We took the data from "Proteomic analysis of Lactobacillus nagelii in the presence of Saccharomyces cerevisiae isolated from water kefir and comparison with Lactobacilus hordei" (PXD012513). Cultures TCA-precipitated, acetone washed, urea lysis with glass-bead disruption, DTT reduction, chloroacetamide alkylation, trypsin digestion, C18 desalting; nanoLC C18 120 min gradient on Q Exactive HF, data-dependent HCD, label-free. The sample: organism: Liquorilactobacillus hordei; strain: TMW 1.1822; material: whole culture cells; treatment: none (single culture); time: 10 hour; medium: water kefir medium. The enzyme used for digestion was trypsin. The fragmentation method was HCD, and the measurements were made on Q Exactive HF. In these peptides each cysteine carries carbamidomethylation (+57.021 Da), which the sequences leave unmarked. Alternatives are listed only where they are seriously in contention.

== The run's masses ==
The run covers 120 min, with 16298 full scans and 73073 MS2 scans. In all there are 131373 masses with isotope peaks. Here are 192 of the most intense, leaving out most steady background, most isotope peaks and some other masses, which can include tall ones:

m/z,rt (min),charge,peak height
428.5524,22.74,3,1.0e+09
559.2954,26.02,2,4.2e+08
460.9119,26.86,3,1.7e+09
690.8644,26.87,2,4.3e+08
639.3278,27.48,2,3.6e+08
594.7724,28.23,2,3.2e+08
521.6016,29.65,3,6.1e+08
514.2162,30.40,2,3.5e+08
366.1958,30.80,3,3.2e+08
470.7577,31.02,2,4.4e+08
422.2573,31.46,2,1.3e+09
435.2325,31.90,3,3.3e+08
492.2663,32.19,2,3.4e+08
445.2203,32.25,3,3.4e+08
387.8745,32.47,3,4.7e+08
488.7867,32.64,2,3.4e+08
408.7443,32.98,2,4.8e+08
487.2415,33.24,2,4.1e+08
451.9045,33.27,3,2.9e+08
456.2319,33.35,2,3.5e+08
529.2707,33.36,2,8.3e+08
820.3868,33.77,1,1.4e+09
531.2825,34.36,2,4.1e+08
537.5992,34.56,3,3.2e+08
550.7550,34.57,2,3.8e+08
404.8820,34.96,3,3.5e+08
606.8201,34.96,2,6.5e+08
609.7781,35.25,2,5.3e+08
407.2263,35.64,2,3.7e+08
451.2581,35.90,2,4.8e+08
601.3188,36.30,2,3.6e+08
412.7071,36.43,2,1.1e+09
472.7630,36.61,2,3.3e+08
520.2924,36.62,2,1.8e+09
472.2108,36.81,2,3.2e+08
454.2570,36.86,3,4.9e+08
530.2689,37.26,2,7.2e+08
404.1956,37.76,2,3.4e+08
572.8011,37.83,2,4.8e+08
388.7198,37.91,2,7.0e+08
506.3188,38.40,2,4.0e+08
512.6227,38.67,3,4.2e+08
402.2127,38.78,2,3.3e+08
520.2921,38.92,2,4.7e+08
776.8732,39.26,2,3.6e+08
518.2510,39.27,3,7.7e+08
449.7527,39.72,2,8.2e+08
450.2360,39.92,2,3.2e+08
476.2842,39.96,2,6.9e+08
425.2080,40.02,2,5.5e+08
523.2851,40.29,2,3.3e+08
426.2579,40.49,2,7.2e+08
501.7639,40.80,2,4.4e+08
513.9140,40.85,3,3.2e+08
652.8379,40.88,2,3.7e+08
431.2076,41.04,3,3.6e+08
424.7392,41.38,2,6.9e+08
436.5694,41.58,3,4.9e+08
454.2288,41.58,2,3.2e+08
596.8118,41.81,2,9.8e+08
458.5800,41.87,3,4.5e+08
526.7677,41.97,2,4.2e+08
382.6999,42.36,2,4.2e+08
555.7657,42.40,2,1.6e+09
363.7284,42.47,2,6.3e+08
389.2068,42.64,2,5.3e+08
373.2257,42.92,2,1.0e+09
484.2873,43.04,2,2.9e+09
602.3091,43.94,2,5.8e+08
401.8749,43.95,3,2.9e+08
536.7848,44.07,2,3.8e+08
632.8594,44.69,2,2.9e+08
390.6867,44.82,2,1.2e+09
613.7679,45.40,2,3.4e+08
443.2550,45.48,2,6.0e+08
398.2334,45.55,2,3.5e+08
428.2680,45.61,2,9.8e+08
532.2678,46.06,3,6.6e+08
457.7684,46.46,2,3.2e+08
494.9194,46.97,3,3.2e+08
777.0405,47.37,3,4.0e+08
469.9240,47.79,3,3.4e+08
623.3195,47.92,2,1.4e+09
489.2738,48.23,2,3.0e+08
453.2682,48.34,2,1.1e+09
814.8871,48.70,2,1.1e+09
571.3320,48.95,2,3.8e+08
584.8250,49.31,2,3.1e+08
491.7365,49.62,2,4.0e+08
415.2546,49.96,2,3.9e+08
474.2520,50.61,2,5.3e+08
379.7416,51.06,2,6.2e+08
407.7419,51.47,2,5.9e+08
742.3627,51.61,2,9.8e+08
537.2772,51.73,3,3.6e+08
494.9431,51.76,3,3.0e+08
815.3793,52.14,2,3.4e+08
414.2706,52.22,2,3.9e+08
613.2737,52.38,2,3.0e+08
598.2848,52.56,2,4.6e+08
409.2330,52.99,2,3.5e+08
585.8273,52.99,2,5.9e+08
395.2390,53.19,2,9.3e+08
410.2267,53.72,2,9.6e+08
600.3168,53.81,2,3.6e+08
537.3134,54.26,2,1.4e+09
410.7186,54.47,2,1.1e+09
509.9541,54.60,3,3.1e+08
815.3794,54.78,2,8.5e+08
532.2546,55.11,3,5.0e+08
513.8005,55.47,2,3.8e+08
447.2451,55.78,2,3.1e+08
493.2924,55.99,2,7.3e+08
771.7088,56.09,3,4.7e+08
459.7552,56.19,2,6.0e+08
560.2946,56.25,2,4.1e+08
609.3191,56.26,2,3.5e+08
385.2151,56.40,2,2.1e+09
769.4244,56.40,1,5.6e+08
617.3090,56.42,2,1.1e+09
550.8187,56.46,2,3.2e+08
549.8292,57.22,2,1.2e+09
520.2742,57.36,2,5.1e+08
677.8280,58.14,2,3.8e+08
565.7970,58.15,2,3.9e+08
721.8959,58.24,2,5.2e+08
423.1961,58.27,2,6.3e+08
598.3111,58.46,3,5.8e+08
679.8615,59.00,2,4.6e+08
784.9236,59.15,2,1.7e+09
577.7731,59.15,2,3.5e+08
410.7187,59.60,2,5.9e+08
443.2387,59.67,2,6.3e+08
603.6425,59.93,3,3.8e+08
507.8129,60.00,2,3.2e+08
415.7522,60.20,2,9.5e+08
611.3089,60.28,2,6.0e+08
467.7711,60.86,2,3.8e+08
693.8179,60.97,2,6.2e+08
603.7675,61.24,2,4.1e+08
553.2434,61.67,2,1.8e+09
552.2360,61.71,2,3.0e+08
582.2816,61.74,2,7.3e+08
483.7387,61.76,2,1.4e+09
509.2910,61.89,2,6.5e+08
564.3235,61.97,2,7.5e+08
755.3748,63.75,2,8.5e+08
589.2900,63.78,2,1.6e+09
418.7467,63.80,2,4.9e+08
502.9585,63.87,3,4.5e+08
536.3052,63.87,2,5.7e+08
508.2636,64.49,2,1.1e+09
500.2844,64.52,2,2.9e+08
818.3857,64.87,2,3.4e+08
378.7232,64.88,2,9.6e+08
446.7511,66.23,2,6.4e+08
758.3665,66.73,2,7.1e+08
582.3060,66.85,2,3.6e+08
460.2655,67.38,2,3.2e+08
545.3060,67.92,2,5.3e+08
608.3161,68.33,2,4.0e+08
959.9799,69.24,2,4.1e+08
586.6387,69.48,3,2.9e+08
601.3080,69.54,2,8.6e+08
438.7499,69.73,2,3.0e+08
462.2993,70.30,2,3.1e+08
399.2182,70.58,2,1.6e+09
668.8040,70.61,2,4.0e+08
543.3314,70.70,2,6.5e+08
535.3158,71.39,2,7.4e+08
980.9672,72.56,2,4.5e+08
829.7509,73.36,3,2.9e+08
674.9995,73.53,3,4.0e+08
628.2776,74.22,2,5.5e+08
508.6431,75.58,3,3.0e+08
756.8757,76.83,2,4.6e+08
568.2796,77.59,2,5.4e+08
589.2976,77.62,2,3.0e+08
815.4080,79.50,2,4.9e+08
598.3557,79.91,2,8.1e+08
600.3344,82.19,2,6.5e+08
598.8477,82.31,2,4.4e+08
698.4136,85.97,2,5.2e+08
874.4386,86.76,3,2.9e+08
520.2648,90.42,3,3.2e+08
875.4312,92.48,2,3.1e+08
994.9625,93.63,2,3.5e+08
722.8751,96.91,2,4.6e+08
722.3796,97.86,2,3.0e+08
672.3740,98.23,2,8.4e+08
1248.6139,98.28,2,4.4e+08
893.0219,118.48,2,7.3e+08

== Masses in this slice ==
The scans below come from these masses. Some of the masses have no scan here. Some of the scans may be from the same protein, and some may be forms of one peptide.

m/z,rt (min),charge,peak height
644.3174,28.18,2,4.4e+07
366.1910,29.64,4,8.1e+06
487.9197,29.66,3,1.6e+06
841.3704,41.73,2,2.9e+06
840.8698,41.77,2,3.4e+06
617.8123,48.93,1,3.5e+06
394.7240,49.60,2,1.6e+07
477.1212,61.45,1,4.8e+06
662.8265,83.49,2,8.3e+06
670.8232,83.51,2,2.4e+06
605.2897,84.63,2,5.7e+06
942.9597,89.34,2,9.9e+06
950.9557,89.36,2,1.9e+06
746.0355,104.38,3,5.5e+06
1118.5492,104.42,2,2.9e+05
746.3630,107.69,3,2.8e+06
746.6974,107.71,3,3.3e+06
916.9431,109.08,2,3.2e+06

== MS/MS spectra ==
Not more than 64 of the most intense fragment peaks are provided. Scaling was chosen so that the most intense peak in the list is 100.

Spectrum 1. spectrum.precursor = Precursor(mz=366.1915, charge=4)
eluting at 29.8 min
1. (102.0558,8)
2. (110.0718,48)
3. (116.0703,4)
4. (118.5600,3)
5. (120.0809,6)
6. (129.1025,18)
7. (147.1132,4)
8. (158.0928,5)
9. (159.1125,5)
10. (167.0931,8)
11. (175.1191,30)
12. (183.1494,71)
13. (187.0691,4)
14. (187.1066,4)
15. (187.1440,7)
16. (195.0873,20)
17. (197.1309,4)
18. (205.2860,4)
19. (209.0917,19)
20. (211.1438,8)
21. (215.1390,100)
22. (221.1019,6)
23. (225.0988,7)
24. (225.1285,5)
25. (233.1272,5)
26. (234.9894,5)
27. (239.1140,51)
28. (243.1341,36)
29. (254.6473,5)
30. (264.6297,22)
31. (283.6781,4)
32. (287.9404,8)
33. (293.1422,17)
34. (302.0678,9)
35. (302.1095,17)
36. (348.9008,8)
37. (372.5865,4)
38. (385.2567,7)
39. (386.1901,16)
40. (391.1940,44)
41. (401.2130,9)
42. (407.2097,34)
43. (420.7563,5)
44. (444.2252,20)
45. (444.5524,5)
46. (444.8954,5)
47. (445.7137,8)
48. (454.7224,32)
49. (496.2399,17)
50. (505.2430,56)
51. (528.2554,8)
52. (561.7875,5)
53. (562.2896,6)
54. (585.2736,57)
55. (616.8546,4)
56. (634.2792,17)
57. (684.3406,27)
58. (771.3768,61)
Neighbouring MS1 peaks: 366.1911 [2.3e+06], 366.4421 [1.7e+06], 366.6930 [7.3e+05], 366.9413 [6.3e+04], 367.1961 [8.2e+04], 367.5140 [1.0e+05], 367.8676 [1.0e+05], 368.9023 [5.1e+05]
Suggested sequence: IEPITHSVGHSER
P(correct): 0.99
Interpreted peaks:
mz,ion
175.1191,y1
391.1940,y3
528.2554,y4
264.6297,y4++
585.2736,y5
293.1422,y5++
684.3406,y6
771.3768,y7
386.1901,y7++
454.7224,y8++
505.2430,y9++
561.7875,y10++
407.2097,y11+++
243.1341,b2
158.0928,y1-NH3
445.7137,y8-H2O++
496.2399,y9-H2O++
215.1390,a2
159.1125,internal SV-CO
167.0931,internal GH-CO
183.1494,internal PI-CO
187.1066,internal SV
195.0873,internal GH
211.1438,internal PI
221.1019,internal TH-H2O
225.0988,internal HS
239.1140,internal TH
102.0558,Imm-E
110.0718,Imm-H
562.2896,y10++ isotope

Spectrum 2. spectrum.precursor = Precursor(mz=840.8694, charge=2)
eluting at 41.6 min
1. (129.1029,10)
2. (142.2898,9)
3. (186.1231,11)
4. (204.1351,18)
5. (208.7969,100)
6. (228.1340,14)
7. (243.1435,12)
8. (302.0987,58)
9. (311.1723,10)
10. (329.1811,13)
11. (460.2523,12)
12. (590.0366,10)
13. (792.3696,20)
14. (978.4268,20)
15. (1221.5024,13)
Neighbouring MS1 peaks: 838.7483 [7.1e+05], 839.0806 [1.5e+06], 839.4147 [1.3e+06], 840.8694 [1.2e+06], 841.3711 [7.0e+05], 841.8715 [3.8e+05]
Suggested sequence: INTMNEDASMNANAGK
P(correct): 0.90
Interpreted peaks:
mz,ion
204.1351,y2
460.2523,y5
792.3696,y8
978.4268,y10
228.1340,b2
329.1811,b3
1221.5024,b11
129.1029,y1-H2O
186.1231,y2-H2O
311.1723,b3-H2O

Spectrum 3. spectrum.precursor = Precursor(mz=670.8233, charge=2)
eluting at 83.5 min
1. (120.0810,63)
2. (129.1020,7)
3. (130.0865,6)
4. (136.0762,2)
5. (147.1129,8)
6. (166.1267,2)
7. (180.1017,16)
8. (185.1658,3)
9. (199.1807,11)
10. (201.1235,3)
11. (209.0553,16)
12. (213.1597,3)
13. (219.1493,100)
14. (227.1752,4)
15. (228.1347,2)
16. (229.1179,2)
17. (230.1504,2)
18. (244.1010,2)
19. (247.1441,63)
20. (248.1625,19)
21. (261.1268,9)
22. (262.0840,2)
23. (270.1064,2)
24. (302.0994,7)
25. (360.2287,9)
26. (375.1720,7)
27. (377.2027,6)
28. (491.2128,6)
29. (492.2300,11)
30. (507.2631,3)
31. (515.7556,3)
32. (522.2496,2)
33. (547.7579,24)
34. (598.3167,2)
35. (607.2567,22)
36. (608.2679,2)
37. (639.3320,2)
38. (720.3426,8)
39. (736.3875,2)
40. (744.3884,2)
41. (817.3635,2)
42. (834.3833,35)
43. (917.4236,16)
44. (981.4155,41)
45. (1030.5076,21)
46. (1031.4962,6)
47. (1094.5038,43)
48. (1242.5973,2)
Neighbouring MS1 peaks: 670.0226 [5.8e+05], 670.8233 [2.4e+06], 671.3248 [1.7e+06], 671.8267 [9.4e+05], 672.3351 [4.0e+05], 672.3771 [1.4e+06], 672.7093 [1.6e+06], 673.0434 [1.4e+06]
Suggested sequence: FVIM(ox)NLDDETK
P(correct): 0.99
Interpreted peaks:
mz,ion
147.1129,y1
248.1625,y2
377.2027,y3
492.2300,y4
607.2567,y5
720.3426,y6
834.3833,y7
981.4155,y8
491.2128,y8++
1094.5038,y9
547.7579,y9++
247.1441,b2
360.2287,b3
507.2631,b4
129.1020,y1-H2O
130.0865,y1-NH3
230.1504,y2-H2O
817.3635,y7-NH3
917.4236,y8-CH4SO
1030.5076,y9-CH4SO
515.7556,y9-CH4SO++
219.1493,a2
185.1658,internal VI-CO
201.1235,internal LD-CO
213.1597,internal VI
228.1347,internal NL
229.1179,internal LD
261.1268,internal IM(ox)
262.0840,internal M(ox)N
375.1720,internal IM(ox)N
120.0810,Imm-F

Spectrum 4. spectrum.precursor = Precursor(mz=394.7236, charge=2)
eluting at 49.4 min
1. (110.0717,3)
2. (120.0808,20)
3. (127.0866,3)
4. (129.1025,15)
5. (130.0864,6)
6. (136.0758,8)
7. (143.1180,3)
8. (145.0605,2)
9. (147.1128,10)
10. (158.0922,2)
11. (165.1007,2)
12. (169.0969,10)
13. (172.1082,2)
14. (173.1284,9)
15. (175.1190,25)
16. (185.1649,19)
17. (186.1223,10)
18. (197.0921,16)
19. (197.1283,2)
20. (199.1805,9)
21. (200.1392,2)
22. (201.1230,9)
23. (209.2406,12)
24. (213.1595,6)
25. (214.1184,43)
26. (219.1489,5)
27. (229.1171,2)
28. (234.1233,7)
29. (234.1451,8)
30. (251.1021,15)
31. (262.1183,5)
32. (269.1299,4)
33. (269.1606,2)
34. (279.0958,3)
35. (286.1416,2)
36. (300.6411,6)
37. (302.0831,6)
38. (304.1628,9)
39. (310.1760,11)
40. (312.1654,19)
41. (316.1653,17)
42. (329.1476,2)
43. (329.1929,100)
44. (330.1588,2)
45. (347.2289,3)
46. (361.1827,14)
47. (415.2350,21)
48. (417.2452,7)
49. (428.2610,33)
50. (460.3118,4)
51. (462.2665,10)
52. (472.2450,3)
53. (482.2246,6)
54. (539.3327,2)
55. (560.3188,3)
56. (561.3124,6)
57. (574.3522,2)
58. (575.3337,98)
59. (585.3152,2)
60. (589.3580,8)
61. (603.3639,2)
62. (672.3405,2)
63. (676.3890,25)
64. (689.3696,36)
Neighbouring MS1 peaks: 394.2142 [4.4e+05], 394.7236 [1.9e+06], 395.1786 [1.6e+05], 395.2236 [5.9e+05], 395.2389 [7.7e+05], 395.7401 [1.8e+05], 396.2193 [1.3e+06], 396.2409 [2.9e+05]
Suggested sequence: VNFVPGR
P(correct): 0.99
Interpreted peaks:
mz,ion
175.1190,y1
329.1929,y3
428.2610,y4
575.3337,y5
689.3696,y6
214.1184,b2
361.1827,b3
158.0922,y1-NH3
312.1654,y3-NH3
672.3405,y6-NH3
197.0921,b2-NH3
186.1223,a2
197.1283,internal VP
234.1233,internal NF-CO
262.1183,internal NF
120.0808,Imm-F

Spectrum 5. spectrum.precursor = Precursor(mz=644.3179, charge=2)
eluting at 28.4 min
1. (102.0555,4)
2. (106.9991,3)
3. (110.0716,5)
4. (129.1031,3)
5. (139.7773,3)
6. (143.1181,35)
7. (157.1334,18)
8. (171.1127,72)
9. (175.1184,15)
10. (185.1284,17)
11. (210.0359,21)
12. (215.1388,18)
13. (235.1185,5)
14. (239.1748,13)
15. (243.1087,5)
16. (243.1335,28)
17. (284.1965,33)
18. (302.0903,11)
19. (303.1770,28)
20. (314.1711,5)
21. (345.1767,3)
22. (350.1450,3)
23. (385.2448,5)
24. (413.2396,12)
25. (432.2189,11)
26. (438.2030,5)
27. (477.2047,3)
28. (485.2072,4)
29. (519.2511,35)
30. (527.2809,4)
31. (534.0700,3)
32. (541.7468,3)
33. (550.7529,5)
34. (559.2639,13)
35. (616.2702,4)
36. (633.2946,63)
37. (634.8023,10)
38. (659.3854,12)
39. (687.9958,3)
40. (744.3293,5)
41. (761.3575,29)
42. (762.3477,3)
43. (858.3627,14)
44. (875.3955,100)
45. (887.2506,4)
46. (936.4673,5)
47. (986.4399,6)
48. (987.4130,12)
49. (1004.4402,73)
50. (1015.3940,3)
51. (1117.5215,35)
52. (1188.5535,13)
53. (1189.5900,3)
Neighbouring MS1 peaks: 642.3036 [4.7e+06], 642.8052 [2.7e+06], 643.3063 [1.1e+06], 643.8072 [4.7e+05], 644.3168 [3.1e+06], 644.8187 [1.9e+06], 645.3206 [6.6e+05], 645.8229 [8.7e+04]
Suggested sequence: VALENQNSEQR
P(correct): 0.99
Interpreted peaks:
mz,ion
175.1184,y1
303.1770,y2
432.2189,y3
519.2511,y4
633.2946,y5
761.3575,y6
875.3955,y7
438.2030,y7++
1004.4402,y8
1117.5215,y9
559.2639,y9++
1188.5535,y10
171.1127,b2
284.1965,b3
413.2396,b4
527.2809,b5
616.2702,y5-NH3
744.3293,y6-NH3
858.3627,y7-NH3
987.4130,y8-NH3
550.7529,y9-NH3++
143.1181,a2
385.2448,a4
157.1334,internal AL-CO
185.1284,internal AL
215.1388,internal LE-CO
243.1087,internal NQ
243.1335,internal LE
314.1711,internal ALE
102.0555,Imm-E

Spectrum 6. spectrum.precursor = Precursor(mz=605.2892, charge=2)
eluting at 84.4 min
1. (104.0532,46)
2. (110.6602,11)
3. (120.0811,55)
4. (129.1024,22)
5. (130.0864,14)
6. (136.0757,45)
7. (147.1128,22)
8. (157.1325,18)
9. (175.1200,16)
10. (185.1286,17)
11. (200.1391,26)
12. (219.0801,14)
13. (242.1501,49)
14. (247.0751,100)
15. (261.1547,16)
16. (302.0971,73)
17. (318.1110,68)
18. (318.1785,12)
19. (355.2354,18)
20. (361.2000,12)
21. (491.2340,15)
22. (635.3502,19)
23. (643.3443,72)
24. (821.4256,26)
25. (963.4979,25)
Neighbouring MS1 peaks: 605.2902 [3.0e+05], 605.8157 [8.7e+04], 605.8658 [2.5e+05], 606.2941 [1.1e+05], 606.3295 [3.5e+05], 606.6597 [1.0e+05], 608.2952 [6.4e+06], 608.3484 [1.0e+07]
Suggested sequence: MDAAWNFINK
P(correct): 0.99
Interpreted peaks:
mz,ion
147.1128,y1
261.1547,y2
635.3502,y5
318.1785,y5++
821.4256,y6
963.4979,y8
247.0751,b2
318.1110,b3
129.1024,y1-H2O
130.0864,y1-NH3
219.0801,a2
104.0532,Imm-M
120.0811,Imm-F

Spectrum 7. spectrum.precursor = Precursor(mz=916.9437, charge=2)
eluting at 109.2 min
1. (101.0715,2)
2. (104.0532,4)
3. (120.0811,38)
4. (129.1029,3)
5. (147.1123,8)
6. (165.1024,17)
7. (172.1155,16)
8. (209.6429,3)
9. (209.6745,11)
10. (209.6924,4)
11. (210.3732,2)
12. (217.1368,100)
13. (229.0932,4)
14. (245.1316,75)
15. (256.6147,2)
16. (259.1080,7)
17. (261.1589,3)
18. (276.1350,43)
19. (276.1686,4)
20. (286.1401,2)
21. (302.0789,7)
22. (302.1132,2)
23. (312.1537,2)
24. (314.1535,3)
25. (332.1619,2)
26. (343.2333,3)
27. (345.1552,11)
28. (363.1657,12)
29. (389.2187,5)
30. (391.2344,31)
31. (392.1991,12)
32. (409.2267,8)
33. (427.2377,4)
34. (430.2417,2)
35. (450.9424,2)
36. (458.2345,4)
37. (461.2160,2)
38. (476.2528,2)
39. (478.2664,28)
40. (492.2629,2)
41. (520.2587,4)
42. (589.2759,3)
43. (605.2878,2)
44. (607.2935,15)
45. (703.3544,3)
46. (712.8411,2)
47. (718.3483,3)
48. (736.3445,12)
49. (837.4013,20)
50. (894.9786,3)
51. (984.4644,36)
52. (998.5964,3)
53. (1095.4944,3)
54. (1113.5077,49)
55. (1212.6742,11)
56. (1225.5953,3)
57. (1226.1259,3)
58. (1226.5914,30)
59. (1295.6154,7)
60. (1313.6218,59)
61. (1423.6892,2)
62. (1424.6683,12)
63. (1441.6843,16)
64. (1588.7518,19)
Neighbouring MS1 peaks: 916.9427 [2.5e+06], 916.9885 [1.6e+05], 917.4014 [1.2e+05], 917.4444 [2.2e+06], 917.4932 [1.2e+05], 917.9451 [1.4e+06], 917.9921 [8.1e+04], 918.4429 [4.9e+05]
Suggested sequence: MIFQSLEFTEESPFK
P(correct): 0.99
Interpreted peaks:
mz,ion
147.1123,y1
391.2344,y3
478.2664,y4
736.3445,y6
837.4013,y7
984.4644,y8
1113.5077,y9
1313.6218,y11
1441.6843,y12
1588.7518,y13
245.1316,b2
392.1991,b3
520.2587,b4
607.2935,b5
1226.5914,b10
129.1029,y1-H2O
276.1686,y2-H2O
718.3483,y6-H2O
1095.4944,y9-H2O
605.2878,y10-NH3++
1295.6154,y11-H2O
1423.6892,y12-H2O
712.8411,y12-NH3++
589.2759,b5-H2O
703.3544,b6-NH3
217.1368,a2
492.2629,a4
261.1589,internal IF
276.1350,internal FQ
332.1619,internal SPF
345.1552,internal FQS-H2O
363.1657,internal FQS
389.2187,internal IFQ
476.2528,internal IFQS
101.0715,Imm-Q
104.0532,Imm-M
120.0811,Imm-F

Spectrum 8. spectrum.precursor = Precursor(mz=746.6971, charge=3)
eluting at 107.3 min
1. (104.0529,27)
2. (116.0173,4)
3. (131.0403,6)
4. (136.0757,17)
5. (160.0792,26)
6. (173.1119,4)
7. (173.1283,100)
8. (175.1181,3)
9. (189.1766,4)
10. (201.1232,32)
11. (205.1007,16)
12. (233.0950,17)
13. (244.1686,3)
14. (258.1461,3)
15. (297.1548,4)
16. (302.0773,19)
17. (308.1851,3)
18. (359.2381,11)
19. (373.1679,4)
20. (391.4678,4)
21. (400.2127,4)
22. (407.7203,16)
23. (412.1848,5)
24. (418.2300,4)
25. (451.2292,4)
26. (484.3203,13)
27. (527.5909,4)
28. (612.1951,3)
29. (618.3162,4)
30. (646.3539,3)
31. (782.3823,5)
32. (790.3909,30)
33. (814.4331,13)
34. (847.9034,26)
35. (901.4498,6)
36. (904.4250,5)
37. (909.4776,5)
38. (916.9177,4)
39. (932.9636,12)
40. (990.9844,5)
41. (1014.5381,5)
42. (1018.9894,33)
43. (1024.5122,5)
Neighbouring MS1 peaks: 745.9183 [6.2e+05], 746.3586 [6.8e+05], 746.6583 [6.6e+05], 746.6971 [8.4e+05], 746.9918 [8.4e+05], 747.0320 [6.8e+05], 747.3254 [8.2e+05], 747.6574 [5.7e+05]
Suggested sequence: SLGN(deam)GIDPMDVIDKYGSDALR selected as M+1
P(correct): 0.90
Interpreted peaks:
mz,ion
175.1181,y1
359.2381,y3
618.3162,y6
909.4776,y8
1024.5122,y9
790.3909,y14++
847.9034,y15++
932.9636,y17++
1018.9894,y19++
201.1232,b2
258.1461,b3
373.1679,b4
412.1848,b5-H2O
173.1283,a2
104.0529,Imm-M
136.0757,Imm-Y

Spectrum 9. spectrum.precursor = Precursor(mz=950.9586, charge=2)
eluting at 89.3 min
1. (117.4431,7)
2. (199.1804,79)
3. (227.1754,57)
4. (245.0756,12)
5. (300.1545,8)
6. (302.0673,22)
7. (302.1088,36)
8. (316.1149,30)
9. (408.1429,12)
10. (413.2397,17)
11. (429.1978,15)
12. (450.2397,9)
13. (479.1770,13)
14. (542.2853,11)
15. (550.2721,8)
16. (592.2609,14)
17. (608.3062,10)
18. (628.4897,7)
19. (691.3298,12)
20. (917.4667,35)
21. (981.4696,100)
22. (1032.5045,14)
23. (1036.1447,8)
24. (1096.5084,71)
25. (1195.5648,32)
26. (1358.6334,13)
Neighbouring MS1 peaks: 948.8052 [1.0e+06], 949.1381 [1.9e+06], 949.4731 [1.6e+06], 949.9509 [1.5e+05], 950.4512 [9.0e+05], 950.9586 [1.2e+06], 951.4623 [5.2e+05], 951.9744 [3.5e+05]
Suggested sequence: IIADEYVDPEFGTGM(ox)VK selected as M+1
P(correct): 0.99
Interpreted peaks:
mz,ion
450.2397,y4
608.3062,y6
981.4696,y9
1096.5084,y10
1195.5648,y11
1358.6334,y12
227.1754,b2
413.2397,b4
542.2853,b5
1032.5045,y10-CH4SO
199.1804,a2
245.0756,internal DE
300.1545,internal IAD
316.1149,internal ADE
408.1429,internal DEY
429.1978,internal IADE
479.1770,internal ADEY

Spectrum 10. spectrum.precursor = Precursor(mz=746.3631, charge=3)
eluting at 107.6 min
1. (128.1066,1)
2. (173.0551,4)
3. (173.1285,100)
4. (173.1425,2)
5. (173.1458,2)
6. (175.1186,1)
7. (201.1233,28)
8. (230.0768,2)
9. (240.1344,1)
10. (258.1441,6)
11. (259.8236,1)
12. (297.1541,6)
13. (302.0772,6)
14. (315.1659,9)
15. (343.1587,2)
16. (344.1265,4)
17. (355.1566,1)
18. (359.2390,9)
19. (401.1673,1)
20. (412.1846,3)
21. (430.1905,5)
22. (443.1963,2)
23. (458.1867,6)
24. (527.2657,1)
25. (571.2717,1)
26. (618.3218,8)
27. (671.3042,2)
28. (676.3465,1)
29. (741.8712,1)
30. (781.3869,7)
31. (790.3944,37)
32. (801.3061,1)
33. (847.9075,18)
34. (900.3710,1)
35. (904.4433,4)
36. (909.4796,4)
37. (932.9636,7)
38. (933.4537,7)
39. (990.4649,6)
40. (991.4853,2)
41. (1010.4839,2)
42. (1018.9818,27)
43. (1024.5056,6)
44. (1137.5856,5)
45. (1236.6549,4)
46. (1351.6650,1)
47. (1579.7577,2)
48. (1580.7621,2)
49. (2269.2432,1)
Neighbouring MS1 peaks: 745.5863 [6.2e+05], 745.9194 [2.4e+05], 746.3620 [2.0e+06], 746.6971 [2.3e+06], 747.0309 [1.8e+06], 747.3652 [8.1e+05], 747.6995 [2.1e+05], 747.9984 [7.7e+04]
Suggested sequence: SLGN(deam)GIDPMDVIDKYGSDALR
P(correct): 0.95
Interpreted peaks:
mz,ion
175.1186,y1
359.2390,y3
618.3218,y6
781.3869,y7
909.4796,y8
1024.5056,y9
1137.5856,y10
1236.6549,y11
1351.6650,y12
676.3465,y12++
741.8712,y13++
1579.7577,y14
790.3944,y14++
847.9075,y15++
904.4433,y16++
932.9636,y17++
990.4649,y18++
1018.9818,y19++
201.1233,b2
258.1441,b3
430.1905,b5
1010.4839,y19-NH3++
240.1344,b3-H2O
355.1566,b4-H2O
412.1846,b5-H2O
173.1285,a2
173.0551,internal GN(deam)
230.0768,internal GN(deam)G
343.1587,internal LGN(deam)G
344.1265,internal DPM
401.1673,internal N(deam)GID
443.1963,internal PMDV
671.3042,internal PMDVID
1580.7621,y14 isotope

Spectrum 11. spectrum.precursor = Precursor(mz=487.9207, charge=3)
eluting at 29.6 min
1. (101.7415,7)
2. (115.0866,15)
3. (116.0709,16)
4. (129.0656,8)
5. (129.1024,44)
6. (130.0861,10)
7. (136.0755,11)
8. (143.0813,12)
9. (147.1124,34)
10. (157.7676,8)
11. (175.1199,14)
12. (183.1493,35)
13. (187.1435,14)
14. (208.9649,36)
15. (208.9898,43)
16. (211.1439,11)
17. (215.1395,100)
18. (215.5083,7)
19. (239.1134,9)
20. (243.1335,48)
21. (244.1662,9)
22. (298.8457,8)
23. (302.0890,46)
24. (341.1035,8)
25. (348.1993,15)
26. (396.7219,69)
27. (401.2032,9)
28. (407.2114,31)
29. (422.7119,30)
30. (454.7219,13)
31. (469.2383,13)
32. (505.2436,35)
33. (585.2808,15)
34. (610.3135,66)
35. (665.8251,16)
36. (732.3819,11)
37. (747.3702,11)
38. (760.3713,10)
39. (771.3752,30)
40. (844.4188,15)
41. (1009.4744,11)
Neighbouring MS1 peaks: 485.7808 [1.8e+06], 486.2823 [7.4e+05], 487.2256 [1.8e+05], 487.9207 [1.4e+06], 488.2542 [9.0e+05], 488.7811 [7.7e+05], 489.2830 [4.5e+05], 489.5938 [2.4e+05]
The same neutral mass as scan 1, at another charge and at about the same time. The peaks in common include scan 1's b2, y1, y5, y7, y8++, y9++ and y11+++.
Suggested sequence: IEPITHSVGHSER
P(correct): 0.99
Interpreted peaks:
mz,ion
175.1199,y1
585.2808,y5
771.3752,y7
454.7219,y8++
1009.4744,y9
505.2436,y9++
610.3135,y11++
407.2114,y11+++
243.1335,b2
665.8251,y12-H2O++
215.1395,a2

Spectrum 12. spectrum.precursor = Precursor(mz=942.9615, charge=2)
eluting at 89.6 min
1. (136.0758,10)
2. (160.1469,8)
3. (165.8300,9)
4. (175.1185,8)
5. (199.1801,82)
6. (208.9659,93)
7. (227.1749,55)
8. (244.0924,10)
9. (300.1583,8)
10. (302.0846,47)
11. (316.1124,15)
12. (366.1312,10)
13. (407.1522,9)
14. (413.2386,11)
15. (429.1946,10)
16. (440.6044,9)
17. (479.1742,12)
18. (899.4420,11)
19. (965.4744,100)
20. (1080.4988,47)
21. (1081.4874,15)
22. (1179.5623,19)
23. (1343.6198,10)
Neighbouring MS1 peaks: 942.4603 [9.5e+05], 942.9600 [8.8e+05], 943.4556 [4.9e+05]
Suggested sequence: IIADEYVDPEFGTGMVK selected as M+1
P(correct): 0.90
Interpreted peaks:
mz,ion
965.4744,y9
1080.4988,y10
1179.5623,y11
227.1749,b2
413.2386,b4
199.1801,a2
316.1124,internal ADE
429.1946,internal IADE
479.1742,internal ADEY
136.0758,Imm-Y

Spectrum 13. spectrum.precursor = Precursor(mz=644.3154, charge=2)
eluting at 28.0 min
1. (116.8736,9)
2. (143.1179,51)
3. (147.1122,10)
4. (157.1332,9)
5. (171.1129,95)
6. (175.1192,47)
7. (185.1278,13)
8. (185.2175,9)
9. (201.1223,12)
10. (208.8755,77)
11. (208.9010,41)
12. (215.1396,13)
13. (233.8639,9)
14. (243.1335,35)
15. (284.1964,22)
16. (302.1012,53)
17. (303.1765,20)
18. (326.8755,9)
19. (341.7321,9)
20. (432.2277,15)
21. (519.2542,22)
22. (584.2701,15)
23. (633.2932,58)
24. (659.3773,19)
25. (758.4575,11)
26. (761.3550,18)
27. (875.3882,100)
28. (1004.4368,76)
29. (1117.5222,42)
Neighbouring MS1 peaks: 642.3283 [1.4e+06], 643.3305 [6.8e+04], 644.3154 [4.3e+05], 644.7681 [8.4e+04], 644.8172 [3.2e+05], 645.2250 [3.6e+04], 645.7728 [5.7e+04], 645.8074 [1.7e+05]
The same precursor as scan 5 and at about the same time. The peaks in common include scan 5's y1, y2, y4, y5, y6, y7, y8 and y9.
Suggested sequence: VALENQNSEQR
P(correct): 0.99
Interpreted peaks:
mz,ion
175.1192,y1
303.1765,y2
519.2542,y4
633.2932,y5
761.3550,y6
875.3882,y7
1004.4368,y8
1117.5222,y9
171.1129,b2
284.1964,b3
143.1179,a2
157.1332,internal AL-CO
185.1278,internal AL
215.1396,internal LE-CO
243.1335,internal LE

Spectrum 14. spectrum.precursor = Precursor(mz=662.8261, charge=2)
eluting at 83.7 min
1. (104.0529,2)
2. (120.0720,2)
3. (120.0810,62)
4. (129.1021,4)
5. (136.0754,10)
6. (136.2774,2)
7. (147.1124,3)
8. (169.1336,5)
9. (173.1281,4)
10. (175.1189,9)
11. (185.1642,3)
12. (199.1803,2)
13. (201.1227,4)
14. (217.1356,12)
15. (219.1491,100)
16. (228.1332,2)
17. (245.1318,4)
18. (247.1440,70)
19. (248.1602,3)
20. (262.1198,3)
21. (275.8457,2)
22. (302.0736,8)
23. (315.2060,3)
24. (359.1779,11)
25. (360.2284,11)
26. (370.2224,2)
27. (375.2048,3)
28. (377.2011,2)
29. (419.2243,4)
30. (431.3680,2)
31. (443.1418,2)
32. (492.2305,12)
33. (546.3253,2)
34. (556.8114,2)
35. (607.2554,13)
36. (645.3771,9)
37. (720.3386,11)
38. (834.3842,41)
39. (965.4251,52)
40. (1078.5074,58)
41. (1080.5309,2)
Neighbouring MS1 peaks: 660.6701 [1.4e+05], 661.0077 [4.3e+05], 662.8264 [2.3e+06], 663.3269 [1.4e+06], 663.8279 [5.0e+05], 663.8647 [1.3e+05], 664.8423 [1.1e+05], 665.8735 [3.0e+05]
Relative to scan 3, this peptide measures about 15.99 Da lighter. Recurring here: that scan's b3, y1, y2, y3, y4, y5, y6 and y7. Shifted by that mass: scan 3's y8 to 965.4251, y9 to 1078.5074.
Suggested sequence: FVIMNLDDETK
P(correct): 0.99
Interpreted peaks:
mz,ion
147.1124,y1
248.1602,y2
377.2011,y3
492.2305,y4
607.2554,y5
720.3386,y6
834.3842,y7
965.4251,y8
1078.5074,y9
247.1440,b2
360.2284,b3
129.1021,y1-H2O
219.1491,a2
217.1356,internal IM-CO
228.1332,internal NL
245.1318,internal IM
104.0529,Imm-M
120.0810,Imm-F

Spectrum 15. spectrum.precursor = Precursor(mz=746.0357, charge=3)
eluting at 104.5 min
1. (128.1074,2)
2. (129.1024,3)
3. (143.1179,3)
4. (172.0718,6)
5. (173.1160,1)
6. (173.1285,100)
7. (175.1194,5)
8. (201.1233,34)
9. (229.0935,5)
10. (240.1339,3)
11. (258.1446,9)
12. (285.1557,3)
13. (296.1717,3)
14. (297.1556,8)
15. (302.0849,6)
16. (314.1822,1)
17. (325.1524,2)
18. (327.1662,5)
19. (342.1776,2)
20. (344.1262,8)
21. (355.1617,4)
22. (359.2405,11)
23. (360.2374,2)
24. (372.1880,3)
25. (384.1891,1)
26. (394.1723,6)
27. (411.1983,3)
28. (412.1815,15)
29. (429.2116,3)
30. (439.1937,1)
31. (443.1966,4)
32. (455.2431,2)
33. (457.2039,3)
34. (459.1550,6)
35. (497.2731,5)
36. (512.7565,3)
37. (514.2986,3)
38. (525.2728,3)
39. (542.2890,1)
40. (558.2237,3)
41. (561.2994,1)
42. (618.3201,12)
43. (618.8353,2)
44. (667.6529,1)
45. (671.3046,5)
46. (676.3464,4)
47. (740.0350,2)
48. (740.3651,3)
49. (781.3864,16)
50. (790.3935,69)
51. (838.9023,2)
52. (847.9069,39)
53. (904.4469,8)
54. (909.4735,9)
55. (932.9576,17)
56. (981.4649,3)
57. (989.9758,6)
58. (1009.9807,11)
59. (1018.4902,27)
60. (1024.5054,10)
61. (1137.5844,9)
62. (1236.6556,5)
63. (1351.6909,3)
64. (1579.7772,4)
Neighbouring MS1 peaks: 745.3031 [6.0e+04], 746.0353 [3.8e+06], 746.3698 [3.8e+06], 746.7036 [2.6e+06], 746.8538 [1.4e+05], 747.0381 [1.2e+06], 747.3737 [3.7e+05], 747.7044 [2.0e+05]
Relative to scan 10, the neutral mass is about 0.98 Da lighter. Shared peaks include that scan's y11, y12, y12++, y14, y14++, y15++, y16++ and y17++. Moved by the same mass, divided by the ion's charge: scan 10's b5 to 429.2116, y18++ to 989.9758, y19++ to 1018.4902.
Suggested sequence: SLGNGIDPMDVIDKYGSDALR
P(correct): 0.99
Interpreted peaks:
mz,ion
175.1194,y1
359.2405,y3
561.2994,y5
618.3201,y6
781.3864,y7
909.4735,y8
455.2431,y8++
1024.5054,y9
512.7565,y9++
1137.5844,y10
1236.6556,y11
618.8353,y11++
1351.6909,y12
676.3464,y12++
1579.7772,y14
790.3935,y14++
847.9069,y15++
904.4469,y16++
932.9576,y17++
989.9758,y18++
1018.4902,y19++
201.1233,b2
258.1446,b3
372.1880,b4
429.2116,b5
542.2890,b6
838.9023,y15-H2O++
981.4649,y18-NH3++
1009.9807,y19-NH3++
240.1339,b3-H2O
355.1617,b4-NH3
411.1983,b5-H2O
412.1815,b5-NH3
173.1285,a2
514.2986,a6
740.0350,precursor-H2O+++
740.3651,precursor-NH3+++
172.0718,internal GN
229.0935,internal GNG
285.1557,internal LGN
342.1776,internal LGNG
344.1262,internal DPM
443.1966,internal PMDV
459.1550,internal DPMD
671.3046,internal PMDVID

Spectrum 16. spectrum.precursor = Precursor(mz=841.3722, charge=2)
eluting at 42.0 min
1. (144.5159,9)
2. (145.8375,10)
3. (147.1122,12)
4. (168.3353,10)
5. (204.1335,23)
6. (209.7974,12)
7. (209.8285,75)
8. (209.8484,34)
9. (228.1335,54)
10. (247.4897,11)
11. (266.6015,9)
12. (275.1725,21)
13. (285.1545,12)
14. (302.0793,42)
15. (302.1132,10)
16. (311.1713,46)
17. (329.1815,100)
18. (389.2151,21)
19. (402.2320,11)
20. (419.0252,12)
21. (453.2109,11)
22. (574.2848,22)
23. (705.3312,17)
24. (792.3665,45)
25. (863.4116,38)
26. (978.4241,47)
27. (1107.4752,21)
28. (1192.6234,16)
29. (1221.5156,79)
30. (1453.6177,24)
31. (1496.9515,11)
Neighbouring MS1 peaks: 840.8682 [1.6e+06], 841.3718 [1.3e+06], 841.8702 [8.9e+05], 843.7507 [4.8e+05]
Suggested sequence: INTMNEDASMNANAGK selected as M+1
P(correct): 0.99
Interpreted peaks:
mz,ion
147.1122,y1
204.1335,y2
275.1725,y3
389.2151,y4
574.2848,y6
705.3312,y7
792.3665,y8
863.4116,y9
978.4241,y10
1107.4752,y11
1221.5156,y12
1453.6177,y14
228.1335,b2
329.1815,b3
311.1713,b3-H2O

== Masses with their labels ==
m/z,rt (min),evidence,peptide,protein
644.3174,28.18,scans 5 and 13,VALENQNSEQR,valS
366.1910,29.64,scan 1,IEPITHSVGHSER,valS
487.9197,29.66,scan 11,IEPITHSVGHSER,valS
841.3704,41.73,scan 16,INTMNEDASMNANAGK selected as M+1,valS
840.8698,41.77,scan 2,INTMNEDASMNANAGK,valS
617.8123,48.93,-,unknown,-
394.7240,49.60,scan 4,VNFVPGR,valS
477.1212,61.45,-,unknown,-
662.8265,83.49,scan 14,FVIMNLDDETK,valS
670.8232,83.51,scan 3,FVIM(ox)NLDDETK,valS
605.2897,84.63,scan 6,MDAAWNFINK,valS
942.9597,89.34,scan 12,IIADEYVDPEFGTGMVK selected as M+1,valS
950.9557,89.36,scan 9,IIADEYVDPEFGTGM(ox)VK selected as M+1,valS
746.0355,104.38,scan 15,SLGNGIDPMDVIDKYGSDALR,valS
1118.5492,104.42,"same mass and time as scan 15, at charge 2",SLGNGIDPMDVIDKYGSDALR,valS
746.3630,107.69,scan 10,SLGN(deam)GIDPMDVIDKYGSDALR,valS
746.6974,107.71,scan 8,SLGN(deam)GIDPMDVIDKYGSDALR selected as M+1,valS
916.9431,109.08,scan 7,MIFQSLEFTEESPFK,valS

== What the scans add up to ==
- Scans 1, 2, 3, 4, 5, 6, 7, 8, 9, 10, 11, 12, 13, 14, 15 and 16: 9 peptides of Valine--tRNA ligase (valS, A0A3Q8CCW3, Liquorilactobacillus hordei). These scans cover residues 278-294, 315-330, 356-368, 391-408, 513-527, 546-566, 586-595 and 602-612 of its 898 residues.